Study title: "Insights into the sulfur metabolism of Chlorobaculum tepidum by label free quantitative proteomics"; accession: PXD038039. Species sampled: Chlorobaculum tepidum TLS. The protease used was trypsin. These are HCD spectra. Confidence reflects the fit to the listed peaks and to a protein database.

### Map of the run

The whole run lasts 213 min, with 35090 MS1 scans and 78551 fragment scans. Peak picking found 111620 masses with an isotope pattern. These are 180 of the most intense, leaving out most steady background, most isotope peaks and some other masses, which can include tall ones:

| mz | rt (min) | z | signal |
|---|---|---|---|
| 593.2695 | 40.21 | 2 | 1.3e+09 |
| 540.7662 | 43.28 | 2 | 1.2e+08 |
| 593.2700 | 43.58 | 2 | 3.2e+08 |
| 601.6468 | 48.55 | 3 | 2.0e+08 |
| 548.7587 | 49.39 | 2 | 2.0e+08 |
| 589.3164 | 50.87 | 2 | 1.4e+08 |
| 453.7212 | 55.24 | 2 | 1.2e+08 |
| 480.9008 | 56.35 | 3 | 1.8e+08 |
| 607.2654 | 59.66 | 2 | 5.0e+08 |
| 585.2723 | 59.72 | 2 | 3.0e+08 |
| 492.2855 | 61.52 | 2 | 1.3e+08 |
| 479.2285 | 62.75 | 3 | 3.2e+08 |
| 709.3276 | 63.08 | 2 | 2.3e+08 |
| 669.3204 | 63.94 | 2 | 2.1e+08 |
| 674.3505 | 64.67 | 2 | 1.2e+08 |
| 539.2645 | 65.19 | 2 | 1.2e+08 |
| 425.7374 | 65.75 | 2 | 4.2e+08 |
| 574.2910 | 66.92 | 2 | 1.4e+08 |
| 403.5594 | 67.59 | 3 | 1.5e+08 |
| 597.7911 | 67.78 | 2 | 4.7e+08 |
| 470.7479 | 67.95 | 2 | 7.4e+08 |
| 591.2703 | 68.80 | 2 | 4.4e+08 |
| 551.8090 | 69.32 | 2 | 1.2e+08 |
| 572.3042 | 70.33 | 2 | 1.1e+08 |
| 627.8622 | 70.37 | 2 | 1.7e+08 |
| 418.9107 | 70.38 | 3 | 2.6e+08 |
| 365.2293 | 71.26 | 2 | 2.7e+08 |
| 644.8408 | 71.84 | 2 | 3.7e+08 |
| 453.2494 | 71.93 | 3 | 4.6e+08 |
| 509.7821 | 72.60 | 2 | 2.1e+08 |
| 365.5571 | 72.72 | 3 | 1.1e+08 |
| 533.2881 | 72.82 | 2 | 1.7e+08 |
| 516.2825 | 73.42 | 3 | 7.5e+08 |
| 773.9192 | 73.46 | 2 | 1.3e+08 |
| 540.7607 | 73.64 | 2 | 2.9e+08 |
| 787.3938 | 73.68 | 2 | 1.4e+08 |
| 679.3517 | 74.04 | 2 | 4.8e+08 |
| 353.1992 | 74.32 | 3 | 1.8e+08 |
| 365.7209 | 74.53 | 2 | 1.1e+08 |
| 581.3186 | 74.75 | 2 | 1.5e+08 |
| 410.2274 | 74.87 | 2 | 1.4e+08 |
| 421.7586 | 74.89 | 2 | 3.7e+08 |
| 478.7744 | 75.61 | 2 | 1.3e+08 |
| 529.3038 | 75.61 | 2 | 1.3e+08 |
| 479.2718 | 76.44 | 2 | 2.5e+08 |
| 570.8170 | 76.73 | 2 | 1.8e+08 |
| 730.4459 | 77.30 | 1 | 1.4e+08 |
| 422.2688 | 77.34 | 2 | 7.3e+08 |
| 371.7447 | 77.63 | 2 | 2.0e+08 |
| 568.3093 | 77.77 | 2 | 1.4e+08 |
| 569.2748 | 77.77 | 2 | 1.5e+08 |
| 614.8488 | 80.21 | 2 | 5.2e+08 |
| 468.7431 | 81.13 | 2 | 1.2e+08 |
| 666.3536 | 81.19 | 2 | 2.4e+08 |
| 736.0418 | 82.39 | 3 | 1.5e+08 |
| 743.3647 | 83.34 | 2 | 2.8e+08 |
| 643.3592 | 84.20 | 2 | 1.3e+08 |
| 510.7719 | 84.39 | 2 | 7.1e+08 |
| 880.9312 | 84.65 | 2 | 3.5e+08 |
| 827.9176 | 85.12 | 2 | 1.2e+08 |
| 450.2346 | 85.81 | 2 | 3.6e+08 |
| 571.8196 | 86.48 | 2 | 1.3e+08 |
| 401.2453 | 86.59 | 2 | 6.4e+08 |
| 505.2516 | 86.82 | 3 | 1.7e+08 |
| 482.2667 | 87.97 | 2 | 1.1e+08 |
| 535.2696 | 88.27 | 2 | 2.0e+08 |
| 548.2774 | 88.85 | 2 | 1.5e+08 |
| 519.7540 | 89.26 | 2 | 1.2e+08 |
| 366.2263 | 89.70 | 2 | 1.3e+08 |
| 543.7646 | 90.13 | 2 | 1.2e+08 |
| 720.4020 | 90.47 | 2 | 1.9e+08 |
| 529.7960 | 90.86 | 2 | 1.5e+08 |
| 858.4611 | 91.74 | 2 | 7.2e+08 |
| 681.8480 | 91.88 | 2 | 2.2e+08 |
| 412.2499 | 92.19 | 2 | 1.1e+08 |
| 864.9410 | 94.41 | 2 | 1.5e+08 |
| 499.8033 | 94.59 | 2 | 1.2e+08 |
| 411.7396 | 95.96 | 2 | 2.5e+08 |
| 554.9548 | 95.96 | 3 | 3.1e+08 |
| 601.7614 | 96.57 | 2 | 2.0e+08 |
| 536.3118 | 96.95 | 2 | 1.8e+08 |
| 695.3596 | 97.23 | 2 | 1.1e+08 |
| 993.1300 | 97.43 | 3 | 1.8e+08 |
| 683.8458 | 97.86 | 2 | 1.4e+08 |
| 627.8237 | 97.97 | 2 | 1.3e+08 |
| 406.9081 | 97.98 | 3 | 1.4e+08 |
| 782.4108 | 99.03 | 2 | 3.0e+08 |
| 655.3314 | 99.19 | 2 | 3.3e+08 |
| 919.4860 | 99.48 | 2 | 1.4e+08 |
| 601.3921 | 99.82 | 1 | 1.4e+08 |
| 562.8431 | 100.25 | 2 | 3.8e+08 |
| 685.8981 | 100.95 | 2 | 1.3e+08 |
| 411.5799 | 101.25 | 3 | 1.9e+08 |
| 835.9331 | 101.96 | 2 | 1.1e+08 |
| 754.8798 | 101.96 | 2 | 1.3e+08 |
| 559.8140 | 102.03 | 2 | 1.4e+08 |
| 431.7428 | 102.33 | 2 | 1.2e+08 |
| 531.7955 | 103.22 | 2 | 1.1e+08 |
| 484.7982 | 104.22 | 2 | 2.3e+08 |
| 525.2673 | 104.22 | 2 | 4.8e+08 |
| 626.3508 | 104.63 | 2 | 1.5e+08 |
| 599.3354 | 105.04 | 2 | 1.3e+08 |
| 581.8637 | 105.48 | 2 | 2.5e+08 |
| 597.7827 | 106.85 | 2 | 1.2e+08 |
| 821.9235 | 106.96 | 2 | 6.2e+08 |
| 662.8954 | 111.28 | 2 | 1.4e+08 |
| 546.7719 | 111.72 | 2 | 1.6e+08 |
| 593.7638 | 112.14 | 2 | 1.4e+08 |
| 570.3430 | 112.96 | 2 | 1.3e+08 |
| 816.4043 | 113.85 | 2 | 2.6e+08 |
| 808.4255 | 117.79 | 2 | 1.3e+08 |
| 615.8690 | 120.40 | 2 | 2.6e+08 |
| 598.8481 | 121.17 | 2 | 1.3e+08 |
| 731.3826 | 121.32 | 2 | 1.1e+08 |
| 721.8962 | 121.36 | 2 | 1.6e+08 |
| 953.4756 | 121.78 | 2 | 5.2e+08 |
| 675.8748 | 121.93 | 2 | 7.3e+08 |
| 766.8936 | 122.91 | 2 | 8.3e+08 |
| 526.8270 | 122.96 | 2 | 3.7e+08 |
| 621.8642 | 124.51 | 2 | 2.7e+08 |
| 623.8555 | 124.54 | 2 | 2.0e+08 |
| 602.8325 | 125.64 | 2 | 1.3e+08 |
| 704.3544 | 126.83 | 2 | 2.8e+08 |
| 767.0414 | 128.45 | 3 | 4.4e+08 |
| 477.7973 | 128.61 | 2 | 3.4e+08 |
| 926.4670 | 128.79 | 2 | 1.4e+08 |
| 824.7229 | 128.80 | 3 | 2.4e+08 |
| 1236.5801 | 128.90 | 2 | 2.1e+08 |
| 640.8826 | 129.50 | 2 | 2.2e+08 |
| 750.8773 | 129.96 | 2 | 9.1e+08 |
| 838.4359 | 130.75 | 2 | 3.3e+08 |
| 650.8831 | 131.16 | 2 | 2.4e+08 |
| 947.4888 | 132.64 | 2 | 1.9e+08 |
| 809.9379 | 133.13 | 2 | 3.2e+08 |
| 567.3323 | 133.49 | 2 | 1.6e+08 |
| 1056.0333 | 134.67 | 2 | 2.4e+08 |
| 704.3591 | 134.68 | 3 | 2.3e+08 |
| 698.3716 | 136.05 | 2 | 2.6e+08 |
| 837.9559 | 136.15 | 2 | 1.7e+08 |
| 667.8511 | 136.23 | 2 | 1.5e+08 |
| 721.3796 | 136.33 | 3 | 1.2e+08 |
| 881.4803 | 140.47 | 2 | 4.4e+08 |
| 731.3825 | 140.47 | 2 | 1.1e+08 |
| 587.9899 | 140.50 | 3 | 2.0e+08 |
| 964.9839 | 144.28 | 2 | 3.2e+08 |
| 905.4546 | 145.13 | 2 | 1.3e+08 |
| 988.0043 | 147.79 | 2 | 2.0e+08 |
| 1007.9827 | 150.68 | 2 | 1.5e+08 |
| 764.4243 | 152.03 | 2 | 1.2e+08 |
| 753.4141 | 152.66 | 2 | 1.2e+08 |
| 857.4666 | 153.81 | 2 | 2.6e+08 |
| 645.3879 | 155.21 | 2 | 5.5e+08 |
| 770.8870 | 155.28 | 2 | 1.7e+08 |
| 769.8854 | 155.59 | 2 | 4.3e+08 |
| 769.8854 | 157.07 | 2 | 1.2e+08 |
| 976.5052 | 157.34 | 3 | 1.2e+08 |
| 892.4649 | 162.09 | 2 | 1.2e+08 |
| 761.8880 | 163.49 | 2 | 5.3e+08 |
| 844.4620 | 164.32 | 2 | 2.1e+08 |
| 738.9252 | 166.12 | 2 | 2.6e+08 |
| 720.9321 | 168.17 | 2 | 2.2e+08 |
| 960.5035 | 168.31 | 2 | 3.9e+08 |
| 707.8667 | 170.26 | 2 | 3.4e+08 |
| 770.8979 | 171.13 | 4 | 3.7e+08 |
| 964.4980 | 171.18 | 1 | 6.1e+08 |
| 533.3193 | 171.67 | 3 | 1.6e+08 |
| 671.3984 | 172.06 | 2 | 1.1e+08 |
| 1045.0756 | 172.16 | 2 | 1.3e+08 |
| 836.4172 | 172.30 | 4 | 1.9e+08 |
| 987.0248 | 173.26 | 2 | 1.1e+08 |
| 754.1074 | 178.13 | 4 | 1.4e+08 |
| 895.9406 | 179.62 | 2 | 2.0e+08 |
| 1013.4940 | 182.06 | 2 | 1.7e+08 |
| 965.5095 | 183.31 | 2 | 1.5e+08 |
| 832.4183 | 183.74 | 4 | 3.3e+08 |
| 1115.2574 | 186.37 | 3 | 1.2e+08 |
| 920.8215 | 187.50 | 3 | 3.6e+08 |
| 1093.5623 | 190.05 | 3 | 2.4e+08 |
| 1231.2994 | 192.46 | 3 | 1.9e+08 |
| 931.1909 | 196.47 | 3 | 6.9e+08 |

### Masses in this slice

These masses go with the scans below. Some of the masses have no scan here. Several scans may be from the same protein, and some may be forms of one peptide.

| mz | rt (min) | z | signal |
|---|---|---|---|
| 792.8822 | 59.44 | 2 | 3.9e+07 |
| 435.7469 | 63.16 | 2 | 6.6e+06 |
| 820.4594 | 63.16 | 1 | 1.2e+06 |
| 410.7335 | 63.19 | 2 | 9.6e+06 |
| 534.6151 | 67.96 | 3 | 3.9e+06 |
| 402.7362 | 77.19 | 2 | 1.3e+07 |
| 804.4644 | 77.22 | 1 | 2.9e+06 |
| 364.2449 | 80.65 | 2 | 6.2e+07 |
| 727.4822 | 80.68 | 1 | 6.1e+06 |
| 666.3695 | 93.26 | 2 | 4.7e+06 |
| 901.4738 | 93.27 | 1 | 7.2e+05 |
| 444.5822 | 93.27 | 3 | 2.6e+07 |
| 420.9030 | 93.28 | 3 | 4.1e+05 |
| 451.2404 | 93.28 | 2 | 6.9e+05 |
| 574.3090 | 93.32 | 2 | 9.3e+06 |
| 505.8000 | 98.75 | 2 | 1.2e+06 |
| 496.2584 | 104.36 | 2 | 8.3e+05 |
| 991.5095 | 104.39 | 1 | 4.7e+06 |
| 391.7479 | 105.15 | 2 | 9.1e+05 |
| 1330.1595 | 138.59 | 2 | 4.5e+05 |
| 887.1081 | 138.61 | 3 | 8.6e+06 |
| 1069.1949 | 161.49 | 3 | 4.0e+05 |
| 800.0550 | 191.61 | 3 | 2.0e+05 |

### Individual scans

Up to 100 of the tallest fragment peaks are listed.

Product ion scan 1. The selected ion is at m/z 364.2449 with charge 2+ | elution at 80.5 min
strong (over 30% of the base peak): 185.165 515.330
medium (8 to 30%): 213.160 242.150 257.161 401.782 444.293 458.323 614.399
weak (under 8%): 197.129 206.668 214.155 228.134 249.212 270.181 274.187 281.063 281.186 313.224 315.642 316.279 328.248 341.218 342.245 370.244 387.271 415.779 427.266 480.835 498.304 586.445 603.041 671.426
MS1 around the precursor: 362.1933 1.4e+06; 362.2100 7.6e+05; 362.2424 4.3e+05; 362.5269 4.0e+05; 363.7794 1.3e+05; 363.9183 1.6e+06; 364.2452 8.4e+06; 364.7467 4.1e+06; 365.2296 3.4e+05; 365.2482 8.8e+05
Best candidate: LVAGLVR, probability 99%
Source protein: Large ribosomal subunit protein uL22 (rplV, Q8KAH7)
Annotation:
m/z 185.165: a2
m/z 213.160: b2
m/z 228.134: int(VAG)
m/z 242.150: int(AGL)
m/z 257.161: y2-NH3
m/z 270.181: int(GLV)
m/z 274.187: y2
m/z 313.224: a4
m/z 341.218: b4
m/z 370.244: y3-NH3
m/z 387.271: y3
m/z 427.266: y4-NH3
m/z 444.293: y4
m/z 498.304: y5-NH3
m/z 515.330: y5
m/z 614.399: y6

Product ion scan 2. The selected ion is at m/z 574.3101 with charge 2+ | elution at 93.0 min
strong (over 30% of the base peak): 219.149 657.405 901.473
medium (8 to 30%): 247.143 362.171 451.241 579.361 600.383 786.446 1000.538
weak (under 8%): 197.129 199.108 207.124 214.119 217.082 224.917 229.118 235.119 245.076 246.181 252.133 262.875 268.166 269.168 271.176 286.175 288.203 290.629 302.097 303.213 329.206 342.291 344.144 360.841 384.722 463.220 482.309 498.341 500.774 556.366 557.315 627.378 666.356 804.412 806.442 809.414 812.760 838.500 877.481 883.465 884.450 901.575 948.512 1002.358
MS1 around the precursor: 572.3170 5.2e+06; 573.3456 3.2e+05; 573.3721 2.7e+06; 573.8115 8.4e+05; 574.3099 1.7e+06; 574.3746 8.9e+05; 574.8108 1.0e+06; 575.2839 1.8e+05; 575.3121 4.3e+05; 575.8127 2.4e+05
Best candidate: FVDEGPSLKR, probability 99%
Source protein: Large ribosomal subunit protein uL22 (rplV, Q8KAH7)
Annotation:
m/z 217.082: int(DE-CO)
m/z 219.149: a2
m/z 245.076: int(DE)
m/z 247.143: b2
m/z 302.097: int(DEG)
m/z 303.213: y2
m/z 329.206: y6²⁺
m/z 344.144: int(VDE)
m/z 362.171: b3
m/z 384.722: y7-H2O²⁺
m/z 451.241: y8²⁺
m/z 500.774: y9²⁺
m/z 600.383: y5
m/z 657.405: y6
m/z 786.446: y7
m/z 883.465: y8-H2O
m/z 884.450: y8-NH3
m/z 901.473: y8
m/z 1000.538: y9

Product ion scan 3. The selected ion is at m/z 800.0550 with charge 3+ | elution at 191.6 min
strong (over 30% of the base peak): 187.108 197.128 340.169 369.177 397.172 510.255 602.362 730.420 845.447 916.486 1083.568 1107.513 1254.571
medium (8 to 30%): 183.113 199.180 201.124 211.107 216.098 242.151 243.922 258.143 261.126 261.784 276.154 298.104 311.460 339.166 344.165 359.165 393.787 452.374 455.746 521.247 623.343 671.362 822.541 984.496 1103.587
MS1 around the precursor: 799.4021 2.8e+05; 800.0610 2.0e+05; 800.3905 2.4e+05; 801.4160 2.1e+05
Best candidate: not identified
Part of the spectrum fits: GALSQALVDEVIVSVADGAVTVQR, 3+, precursor 799.77. Ions: b3 242.151, y5 602.362, y7 730.420, y8 845.447, y9 916.486, b10 984.496, b11 1083.568

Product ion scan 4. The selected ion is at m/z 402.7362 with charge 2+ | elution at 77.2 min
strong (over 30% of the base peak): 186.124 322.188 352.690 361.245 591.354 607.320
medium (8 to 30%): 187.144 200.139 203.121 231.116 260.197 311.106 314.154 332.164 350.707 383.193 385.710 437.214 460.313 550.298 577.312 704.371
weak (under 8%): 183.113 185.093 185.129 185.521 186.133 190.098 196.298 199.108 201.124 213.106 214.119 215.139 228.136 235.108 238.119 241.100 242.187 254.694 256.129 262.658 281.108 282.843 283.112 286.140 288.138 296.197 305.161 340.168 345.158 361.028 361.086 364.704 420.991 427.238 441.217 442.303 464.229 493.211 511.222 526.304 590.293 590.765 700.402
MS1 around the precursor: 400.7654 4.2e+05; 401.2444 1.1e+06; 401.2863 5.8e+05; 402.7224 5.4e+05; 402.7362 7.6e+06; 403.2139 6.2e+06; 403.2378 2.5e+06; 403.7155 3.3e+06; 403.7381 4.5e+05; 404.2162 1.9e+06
Best candidate: NVMVTLK, probability 95%
Source protein: Large ribosomal subunit protein uL22 (rplV, Q8KAH7)
Annotation:
m/z 186.124: a2
m/z 214.119: b2
m/z 242.187: y2-H2O
m/z 260.197: y2
m/z 314.154: int(MVT-H2O)
m/z 332.164: int(MVT)
m/z 345.158: b3
m/z 361.245: y3
m/z 442.303: y4-H2O
m/z 460.313: y4
m/z 591.354: y5
Probable second peptide in the scan: TPGIDFR, 2+, precursor 403.21. Ions: b2 199.108, b3 256.129, y2 322.188, y3 437.214, y4 550.298, y5 607.320, y6 704.371

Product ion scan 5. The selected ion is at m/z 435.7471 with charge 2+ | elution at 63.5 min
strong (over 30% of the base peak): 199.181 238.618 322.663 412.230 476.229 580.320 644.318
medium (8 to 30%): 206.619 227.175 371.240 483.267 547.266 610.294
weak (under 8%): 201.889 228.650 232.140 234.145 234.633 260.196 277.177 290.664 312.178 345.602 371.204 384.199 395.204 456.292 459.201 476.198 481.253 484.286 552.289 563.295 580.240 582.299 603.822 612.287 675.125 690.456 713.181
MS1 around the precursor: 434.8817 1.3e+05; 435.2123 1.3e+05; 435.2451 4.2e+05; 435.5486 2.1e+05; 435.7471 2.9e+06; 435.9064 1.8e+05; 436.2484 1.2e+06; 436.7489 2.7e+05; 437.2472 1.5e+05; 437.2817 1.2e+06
Best candidate: LLPAPM(ox)GR, probability 99%
Source protein: Large ribosomal subunit protein uL22 (rplV, Q8KAH7)
Annotation:
m/z 199.181: a2
m/z 206.619: y4-CH4SO²⁺
m/z 227.175: b2
m/z 232.140: y2
m/z 238.618: y4²⁺
m/z 290.664: y6-CH4SO²⁺
m/z 322.663: y6²⁺
m/z 412.230: y4-CH4SO
m/z 459.201: y4-NH3
m/z 476.229: y4
m/z 483.267: y5-CH4SO
m/z 547.266: y5
m/z 580.320: y6-CH4SO
m/z 644.318: y6

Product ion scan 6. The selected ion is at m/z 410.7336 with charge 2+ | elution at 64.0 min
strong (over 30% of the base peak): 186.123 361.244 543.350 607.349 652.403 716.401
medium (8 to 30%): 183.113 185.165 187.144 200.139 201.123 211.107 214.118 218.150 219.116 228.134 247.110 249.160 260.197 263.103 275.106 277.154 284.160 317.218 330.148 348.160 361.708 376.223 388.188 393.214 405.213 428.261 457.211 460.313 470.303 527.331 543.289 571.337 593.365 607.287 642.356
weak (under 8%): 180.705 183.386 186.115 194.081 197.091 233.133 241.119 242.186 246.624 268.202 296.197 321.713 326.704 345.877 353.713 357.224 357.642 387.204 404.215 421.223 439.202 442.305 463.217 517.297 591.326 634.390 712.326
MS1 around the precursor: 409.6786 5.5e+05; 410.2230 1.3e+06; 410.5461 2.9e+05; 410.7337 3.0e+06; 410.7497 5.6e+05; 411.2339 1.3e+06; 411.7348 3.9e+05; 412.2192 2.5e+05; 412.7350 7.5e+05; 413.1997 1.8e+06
Compared with scan 4, the neutral mass is about 15.99 Da heavier. Shared peaks include scan 4's b2, y2, y3 and y4. Moved by the same mass: scan 4's y5 to 607.349.
Best candidate: NVM(ox)VTLK, probability 99%
Source protein: Large ribosomal subunit protein uL22 (rplV, Q8KAH7)
Annotation:
m/z 186.123: a2
m/z 197.091: b2-NH3
m/z 214.118: b2
m/z 242.186: y2-H2O
m/z 260.197: y2
m/z 321.713: y6-CH4SO²⁺
m/z 330.148: int(M(ox)VT-H2O)
m/z 348.160: int(M(ox)VT)
m/z 353.713: y6²⁺
m/z 361.244: y3
m/z 442.305: y4-H2O
m/z 460.313: y4
m/z 543.350: y5-CH4SO
m/z 607.349: y5

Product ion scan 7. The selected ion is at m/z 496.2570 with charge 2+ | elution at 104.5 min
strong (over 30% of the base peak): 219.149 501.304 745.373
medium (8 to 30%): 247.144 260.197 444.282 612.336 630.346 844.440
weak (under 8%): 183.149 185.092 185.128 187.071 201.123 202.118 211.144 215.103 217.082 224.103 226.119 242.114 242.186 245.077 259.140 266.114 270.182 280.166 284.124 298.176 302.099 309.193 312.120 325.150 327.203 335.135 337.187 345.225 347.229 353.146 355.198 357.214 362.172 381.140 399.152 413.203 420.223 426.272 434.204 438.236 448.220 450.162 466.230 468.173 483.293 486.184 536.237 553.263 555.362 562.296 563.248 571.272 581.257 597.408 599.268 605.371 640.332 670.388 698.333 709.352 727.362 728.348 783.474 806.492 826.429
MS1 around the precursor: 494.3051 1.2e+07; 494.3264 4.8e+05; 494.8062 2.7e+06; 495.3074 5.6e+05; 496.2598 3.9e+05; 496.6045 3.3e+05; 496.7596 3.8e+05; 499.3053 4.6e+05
Compared with scan 2, this peptide measures about 156.11 Da lighter. The peaks in common include that scan's b2 and b3. Moved by the same mass: scan 2's y5 to 444.282 (y4 here), y6 to 501.304 (y5 here), y7 to 630.346 (y6 here), y8 to 745.373 (y7 here), y9 to 844.440 (y8 here).
Best candidate: FVDEGPSLK, probability 99%
Source protein: Large ribosomal subunit protein uL22 (rplV, Q8KAH7)
Annotation:
m/z 185.092: int(PS)
m/z 187.071: int(EG)
m/z 201.123: int(SL)
m/z 215.103: int(VD)
m/z 217.082: int(DE-CO)
m/z 219.149: a2
m/z 224.103: int(GPS-H2O)
m/z 242.114: int(GPS)
m/z 242.186: y2-H2O
m/z 245.077: int(DE)
m/z 247.144: b2
m/z 260.197: y2
m/z 266.114: int(EGP-H2O)
m/z 280.166: int(PSL-H2O)
m/z 284.124: int(EGP)
m/z 298.176: int(PSL)
m/z 302.099: int(DEG)
m/z 347.229: y3
m/z 355.198: int(GPSL)
m/z 362.172: b3
m/z 399.152: int(DEGP)
m/z 426.272: y4-H2O
m/z 444.282: y4
m/z 483.293: y5-H2O
m/z 501.304: y5
m/z 612.336: y6-H2O
m/z 630.346: y6
m/z 727.362: y7-H2O
m/z 728.348: y7-NH3
m/z 745.373: y7
m/z 826.429: y8-H2O
m/z 844.440: y8

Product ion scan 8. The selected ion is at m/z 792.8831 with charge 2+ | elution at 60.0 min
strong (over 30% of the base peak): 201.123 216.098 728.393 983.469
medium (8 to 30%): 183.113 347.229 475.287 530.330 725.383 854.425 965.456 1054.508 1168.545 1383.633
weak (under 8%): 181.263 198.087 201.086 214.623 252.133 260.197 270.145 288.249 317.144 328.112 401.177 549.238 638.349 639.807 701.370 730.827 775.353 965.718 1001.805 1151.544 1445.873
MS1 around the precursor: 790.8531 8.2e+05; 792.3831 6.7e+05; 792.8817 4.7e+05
Best candidate: none found
Part of the spectrum fits: VTSQNAEESYQSLK, 2+, precursor 792.38. Ions: b2 201.123, y2 260.197, y3 347.229, y4 475.287, y5 638.349, y6 725.383, y7 854.425, y8 983.469, y9 1054.508, y10 1168.545, y12 1383.633

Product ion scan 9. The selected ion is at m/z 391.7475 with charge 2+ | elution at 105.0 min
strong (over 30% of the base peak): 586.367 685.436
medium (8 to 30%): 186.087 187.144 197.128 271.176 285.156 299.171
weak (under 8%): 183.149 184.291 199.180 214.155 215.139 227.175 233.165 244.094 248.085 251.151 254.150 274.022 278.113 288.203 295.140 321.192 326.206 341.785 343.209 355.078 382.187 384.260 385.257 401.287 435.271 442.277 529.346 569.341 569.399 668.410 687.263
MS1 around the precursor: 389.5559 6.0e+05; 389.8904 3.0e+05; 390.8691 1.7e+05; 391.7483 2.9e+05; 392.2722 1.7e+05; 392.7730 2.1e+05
Best candidate: (pyro)-QAKAILR, probability 90%
Source protein: Large ribosomal subunit protein uL22 (rplV, Q8KAH7)
Annotation:
m/z 271.176: y2-NH3
m/z 288.203: y2
m/z 384.260: y3-NH3
m/z 401.287: y3

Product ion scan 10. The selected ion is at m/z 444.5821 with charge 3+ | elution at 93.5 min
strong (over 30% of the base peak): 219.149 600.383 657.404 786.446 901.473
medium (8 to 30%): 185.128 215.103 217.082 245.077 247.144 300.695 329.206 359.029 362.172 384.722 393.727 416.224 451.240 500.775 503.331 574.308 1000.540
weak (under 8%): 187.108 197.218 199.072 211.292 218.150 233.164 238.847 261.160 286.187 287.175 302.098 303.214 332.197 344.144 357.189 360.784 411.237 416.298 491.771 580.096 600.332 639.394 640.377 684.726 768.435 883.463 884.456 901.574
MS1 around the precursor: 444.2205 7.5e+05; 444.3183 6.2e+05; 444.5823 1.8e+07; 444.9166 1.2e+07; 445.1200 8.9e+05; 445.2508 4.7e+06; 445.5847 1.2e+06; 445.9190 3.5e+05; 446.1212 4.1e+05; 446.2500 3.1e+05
Relative to scan 2, the neutral mass is about 184.12 Da heavier. Shared peaks include scan 2's y5, y6, y6²⁺, y7, y8, y8²⁺, y9 and y9²⁺.
Best candidate: AIFVDEGPSLKR, probability 99%
Source protein: Large ribosomal subunit protein uL22 (rplV, Q8KAH7)
Annotation:
m/z 185.128: b2
m/z 187.108: int(VD-CO)
m/z 215.103: int(VD)
m/z 217.082: int(DE-CO)
m/z 219.149: int(FV-CO)
m/z 233.164: int(IF-CO)
m/z 245.077: int(DE)
m/z 247.144: int(FV)
m/z 261.160: int(IF)
m/z 286.187: y2-NH3
m/z 300.695: y5²⁺
m/z 302.098: int(DEG)
m/z 303.214: y2
m/z 329.206: y6²⁺
m/z 332.197: b3
m/z 344.144: int(VDE)
m/z 362.172: int(FVD)
m/z 384.722: y7-H2O²⁺
m/z 393.727: y7²⁺
m/z 416.298: y3
m/z 451.240: y8²⁺
m/z 491.771: y9-H2O²⁺
m/z 500.775: y9²⁺
m/z 503.331: y4
m/z 574.308: y10²⁺
m/z 600.383: y5
m/z 639.394: y6-H2O
m/z 640.377: y6-NH3
m/z 657.404: y6
m/z 768.435: y7-H2O
m/z 786.446: y7
m/z 883.463: y8-H2O
m/z 884.456: y8-NH3
m/z 901.473: y8
m/z 1000.540: y9

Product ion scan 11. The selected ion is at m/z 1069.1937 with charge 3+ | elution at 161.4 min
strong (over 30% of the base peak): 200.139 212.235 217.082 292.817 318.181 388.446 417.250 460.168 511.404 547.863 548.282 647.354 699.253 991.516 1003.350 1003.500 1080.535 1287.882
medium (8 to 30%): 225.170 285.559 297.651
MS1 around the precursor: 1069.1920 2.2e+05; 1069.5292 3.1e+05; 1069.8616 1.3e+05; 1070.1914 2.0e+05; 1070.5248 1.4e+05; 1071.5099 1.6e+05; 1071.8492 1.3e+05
Best candidate: not identified

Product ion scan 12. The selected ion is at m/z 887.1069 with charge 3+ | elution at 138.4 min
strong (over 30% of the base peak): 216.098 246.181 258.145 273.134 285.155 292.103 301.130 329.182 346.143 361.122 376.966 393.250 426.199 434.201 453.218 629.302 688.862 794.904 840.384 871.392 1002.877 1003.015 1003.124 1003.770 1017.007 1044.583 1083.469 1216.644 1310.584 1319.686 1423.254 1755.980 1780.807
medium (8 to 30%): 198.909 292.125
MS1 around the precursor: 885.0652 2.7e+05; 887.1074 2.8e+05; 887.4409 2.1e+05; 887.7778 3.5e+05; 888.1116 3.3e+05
Best candidate: SAVANWSQLNPDERLNDNELFVK, probability 90%
Source protein: Large ribosomal subunit protein uL22 (rplV, Q8KAH7)
Annotation:
m/z 246.181: y2
m/z 258.145: b3
m/z 285.155: int(VAN)
m/z 329.182: b4
m/z 393.250: y3
m/z 426.199: b5-NH3
m/z 629.302: b6
m/z 688.862: y11²⁺
m/z 794.904: y13²⁺

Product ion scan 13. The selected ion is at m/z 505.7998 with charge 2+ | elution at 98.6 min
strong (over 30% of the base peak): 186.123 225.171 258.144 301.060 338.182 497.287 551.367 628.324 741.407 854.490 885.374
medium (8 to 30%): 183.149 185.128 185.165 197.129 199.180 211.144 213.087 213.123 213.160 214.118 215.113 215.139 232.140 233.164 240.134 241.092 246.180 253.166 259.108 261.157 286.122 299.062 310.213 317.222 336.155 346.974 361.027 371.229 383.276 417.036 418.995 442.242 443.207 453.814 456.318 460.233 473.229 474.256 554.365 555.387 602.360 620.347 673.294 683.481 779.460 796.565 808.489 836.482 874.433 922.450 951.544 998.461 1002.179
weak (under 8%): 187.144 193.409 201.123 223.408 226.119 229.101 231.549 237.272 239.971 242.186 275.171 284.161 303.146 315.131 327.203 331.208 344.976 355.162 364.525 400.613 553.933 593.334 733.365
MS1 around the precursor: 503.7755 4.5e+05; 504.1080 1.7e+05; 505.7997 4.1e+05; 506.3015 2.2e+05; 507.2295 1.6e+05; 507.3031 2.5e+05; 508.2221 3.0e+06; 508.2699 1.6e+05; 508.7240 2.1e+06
Best candidate: RLLPAPMGR, probability 99%
Source protein: Large ribosomal subunit protein uL22 (rplV, Q8KAH7)
Annotation:
m/z 215.113: y2-NH3
m/z 232.140: y2
m/z 253.166: b2-NH3
m/z 286.122: int(PMG)
m/z 383.276: b3
m/z 443.207: y4-NH3
m/z 460.233: y4
m/z 497.287: precursor-NH3²⁺
m/z 551.367: b5
m/z 628.324: y6
m/z 741.407: y7
m/z 779.460: b7
m/z 808.489: a8
m/z 836.482: b8
m/z 854.490: y8
Probable second peptide in the scan: NVIKVPIVK, 2+, precursor 505.34. Ions: b2 214.118, y2 246.180, b3 327.203, y4 456.318, b5 554.365, y5 555.387, y6 683.481, y7 796.565

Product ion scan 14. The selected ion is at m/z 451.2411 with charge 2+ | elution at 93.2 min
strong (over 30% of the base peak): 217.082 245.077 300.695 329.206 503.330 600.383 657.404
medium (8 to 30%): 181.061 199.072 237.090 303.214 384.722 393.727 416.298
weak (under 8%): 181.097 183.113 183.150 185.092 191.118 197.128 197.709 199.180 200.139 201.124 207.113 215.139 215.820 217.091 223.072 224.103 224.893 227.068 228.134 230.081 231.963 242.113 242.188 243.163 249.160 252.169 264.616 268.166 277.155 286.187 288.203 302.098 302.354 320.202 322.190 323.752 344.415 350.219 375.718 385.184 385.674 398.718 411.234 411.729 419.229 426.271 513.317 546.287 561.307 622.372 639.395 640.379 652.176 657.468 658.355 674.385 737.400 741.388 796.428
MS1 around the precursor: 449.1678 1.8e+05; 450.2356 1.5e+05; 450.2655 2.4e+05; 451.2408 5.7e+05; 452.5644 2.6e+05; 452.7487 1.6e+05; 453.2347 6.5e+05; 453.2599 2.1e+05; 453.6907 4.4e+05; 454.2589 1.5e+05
Compared with scan 2, this peptide measures about 246.14 Da lighter. Recurring here: scan 2's y2, y5, y6 and y6²⁺.
Best candidate: DEGPSLKR, probability 99%
Source protein: Large ribosomal subunit protein uL22 (rplV, Q8KAH7)
Annotation:
m/z 183.113: int(SL-H2O)
m/z 185.092: int(PS)
m/z 201.124: int(SL)
m/z 217.082: a2
m/z 224.103: int(GPS-H2O)
m/z 227.068: b2-H2O
m/z 242.113: int(GPS)
m/z 242.188: int(LK)
m/z 243.163: y4-H2O²⁺
m/z 245.077: b2
m/z 252.169: y4²⁺
m/z 286.187: y2-NH3
m/z 300.695: y5²⁺
m/z 302.098: b3
m/z 303.214: y2
m/z 320.202: y6-H2O²⁺
m/z 329.206: y6²⁺
m/z 384.722: y7-H2O²⁺
m/z 393.727: y7²⁺
m/z 416.298: y3
m/z 426.271: int(PSLK)
m/z 503.330: y4
m/z 600.383: y5
m/z 639.395: y6-H2O
m/z 640.379: y6-NH3
m/z 657.404: y6

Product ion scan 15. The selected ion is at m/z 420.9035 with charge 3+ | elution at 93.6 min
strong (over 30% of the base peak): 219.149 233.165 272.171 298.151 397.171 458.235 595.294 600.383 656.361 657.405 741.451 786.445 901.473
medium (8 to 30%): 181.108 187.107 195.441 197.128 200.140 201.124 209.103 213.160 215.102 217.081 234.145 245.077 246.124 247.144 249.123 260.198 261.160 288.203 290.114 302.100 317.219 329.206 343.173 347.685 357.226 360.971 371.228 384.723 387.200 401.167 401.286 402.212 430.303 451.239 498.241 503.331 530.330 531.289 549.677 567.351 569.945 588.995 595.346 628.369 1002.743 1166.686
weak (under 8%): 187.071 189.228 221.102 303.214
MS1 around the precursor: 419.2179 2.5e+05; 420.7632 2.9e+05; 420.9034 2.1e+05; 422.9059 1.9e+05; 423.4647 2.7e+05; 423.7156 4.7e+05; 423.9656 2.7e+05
Relative to scan 10, this peptide measures about 71.04 Da lighter. The two peak together, so the shorter may have broken off the longer in the ion source. Recurring here: that scan's y2, y4, y5, y6, y6²⁺, y7, y8 and y8²⁺. Moved by the same mass: scan 10's b3 to 261.160 (b2 here).
Best candidate: IFVDEGPSLKR, probability 99%
Source protein: Large ribosomal subunit protein uL22 (rplV, Q8KAH7)
Annotation:
m/z 200.140: y3-NH3²⁺
m/z 233.165: a2
m/z 261.160: b2
m/z 302.100: int(DEG)
m/z 303.214: y2
m/z 329.206: y6²⁺
m/z 384.723: y7-H2O²⁺
m/z 401.167: int(VDEG)
m/z 451.239: y8²⁺
m/z 503.331: y4
m/z 600.383: y5
m/z 657.405: y6
m/z 786.445: y7
m/z 901.473: y8

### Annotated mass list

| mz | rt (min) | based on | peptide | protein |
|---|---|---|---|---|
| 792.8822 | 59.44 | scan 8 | unknown | - |
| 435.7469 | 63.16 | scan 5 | LLPAPM(ox)GR | rplV |
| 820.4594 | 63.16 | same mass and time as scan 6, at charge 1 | NVM(ox)VTLK | rplV |
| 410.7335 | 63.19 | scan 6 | NVM(ox)VTLK | rplV |
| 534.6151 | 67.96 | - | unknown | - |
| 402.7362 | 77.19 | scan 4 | NVMVTLK | rplV |
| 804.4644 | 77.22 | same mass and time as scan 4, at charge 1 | NVMVTLK | rplV |
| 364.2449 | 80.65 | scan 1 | LVAGLVR | rplV |
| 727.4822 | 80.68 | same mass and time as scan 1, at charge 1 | LVAGLVR | rplV |
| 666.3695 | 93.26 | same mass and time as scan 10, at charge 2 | AIFVDEGPSLKR | rplV |
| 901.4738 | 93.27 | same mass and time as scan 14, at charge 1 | DEGPSLKR | rplV |
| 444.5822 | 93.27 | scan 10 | AIFVDEGPSLKR | rplV |
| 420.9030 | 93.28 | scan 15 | IFVDEGPSLKR | rplV |
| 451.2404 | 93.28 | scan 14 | DEGPSLKR | rplV |
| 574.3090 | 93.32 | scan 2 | FVDEGPSLKR | rplV |
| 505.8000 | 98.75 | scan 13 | RLLPAPMGR | rplV |
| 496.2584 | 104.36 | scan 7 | FVDEGPSLK | rplV |
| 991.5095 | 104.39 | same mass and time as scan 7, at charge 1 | FVDEGPSLK | rplV |
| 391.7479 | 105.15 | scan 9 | (pyro)-QAKAILR | rplV |
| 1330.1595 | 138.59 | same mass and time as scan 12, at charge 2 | SAVANWSQLNPDERLNDNELFVK | rplV |
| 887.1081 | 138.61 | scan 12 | SAVANWSQLNPDERLNDNELFVK | rplV |
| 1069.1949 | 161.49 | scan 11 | unknown | - |
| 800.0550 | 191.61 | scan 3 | unknown | - |

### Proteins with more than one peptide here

- Scans 1, 2, 4, 5, 6, 7, 9, 10, 12, 13, 14 and 15: 11 peptides of Large ribosomal subunit protein uL22 (rplV, Q8KAH7). These scans cover residues 2-8, 19-25 and 46-95 of its 119 residues.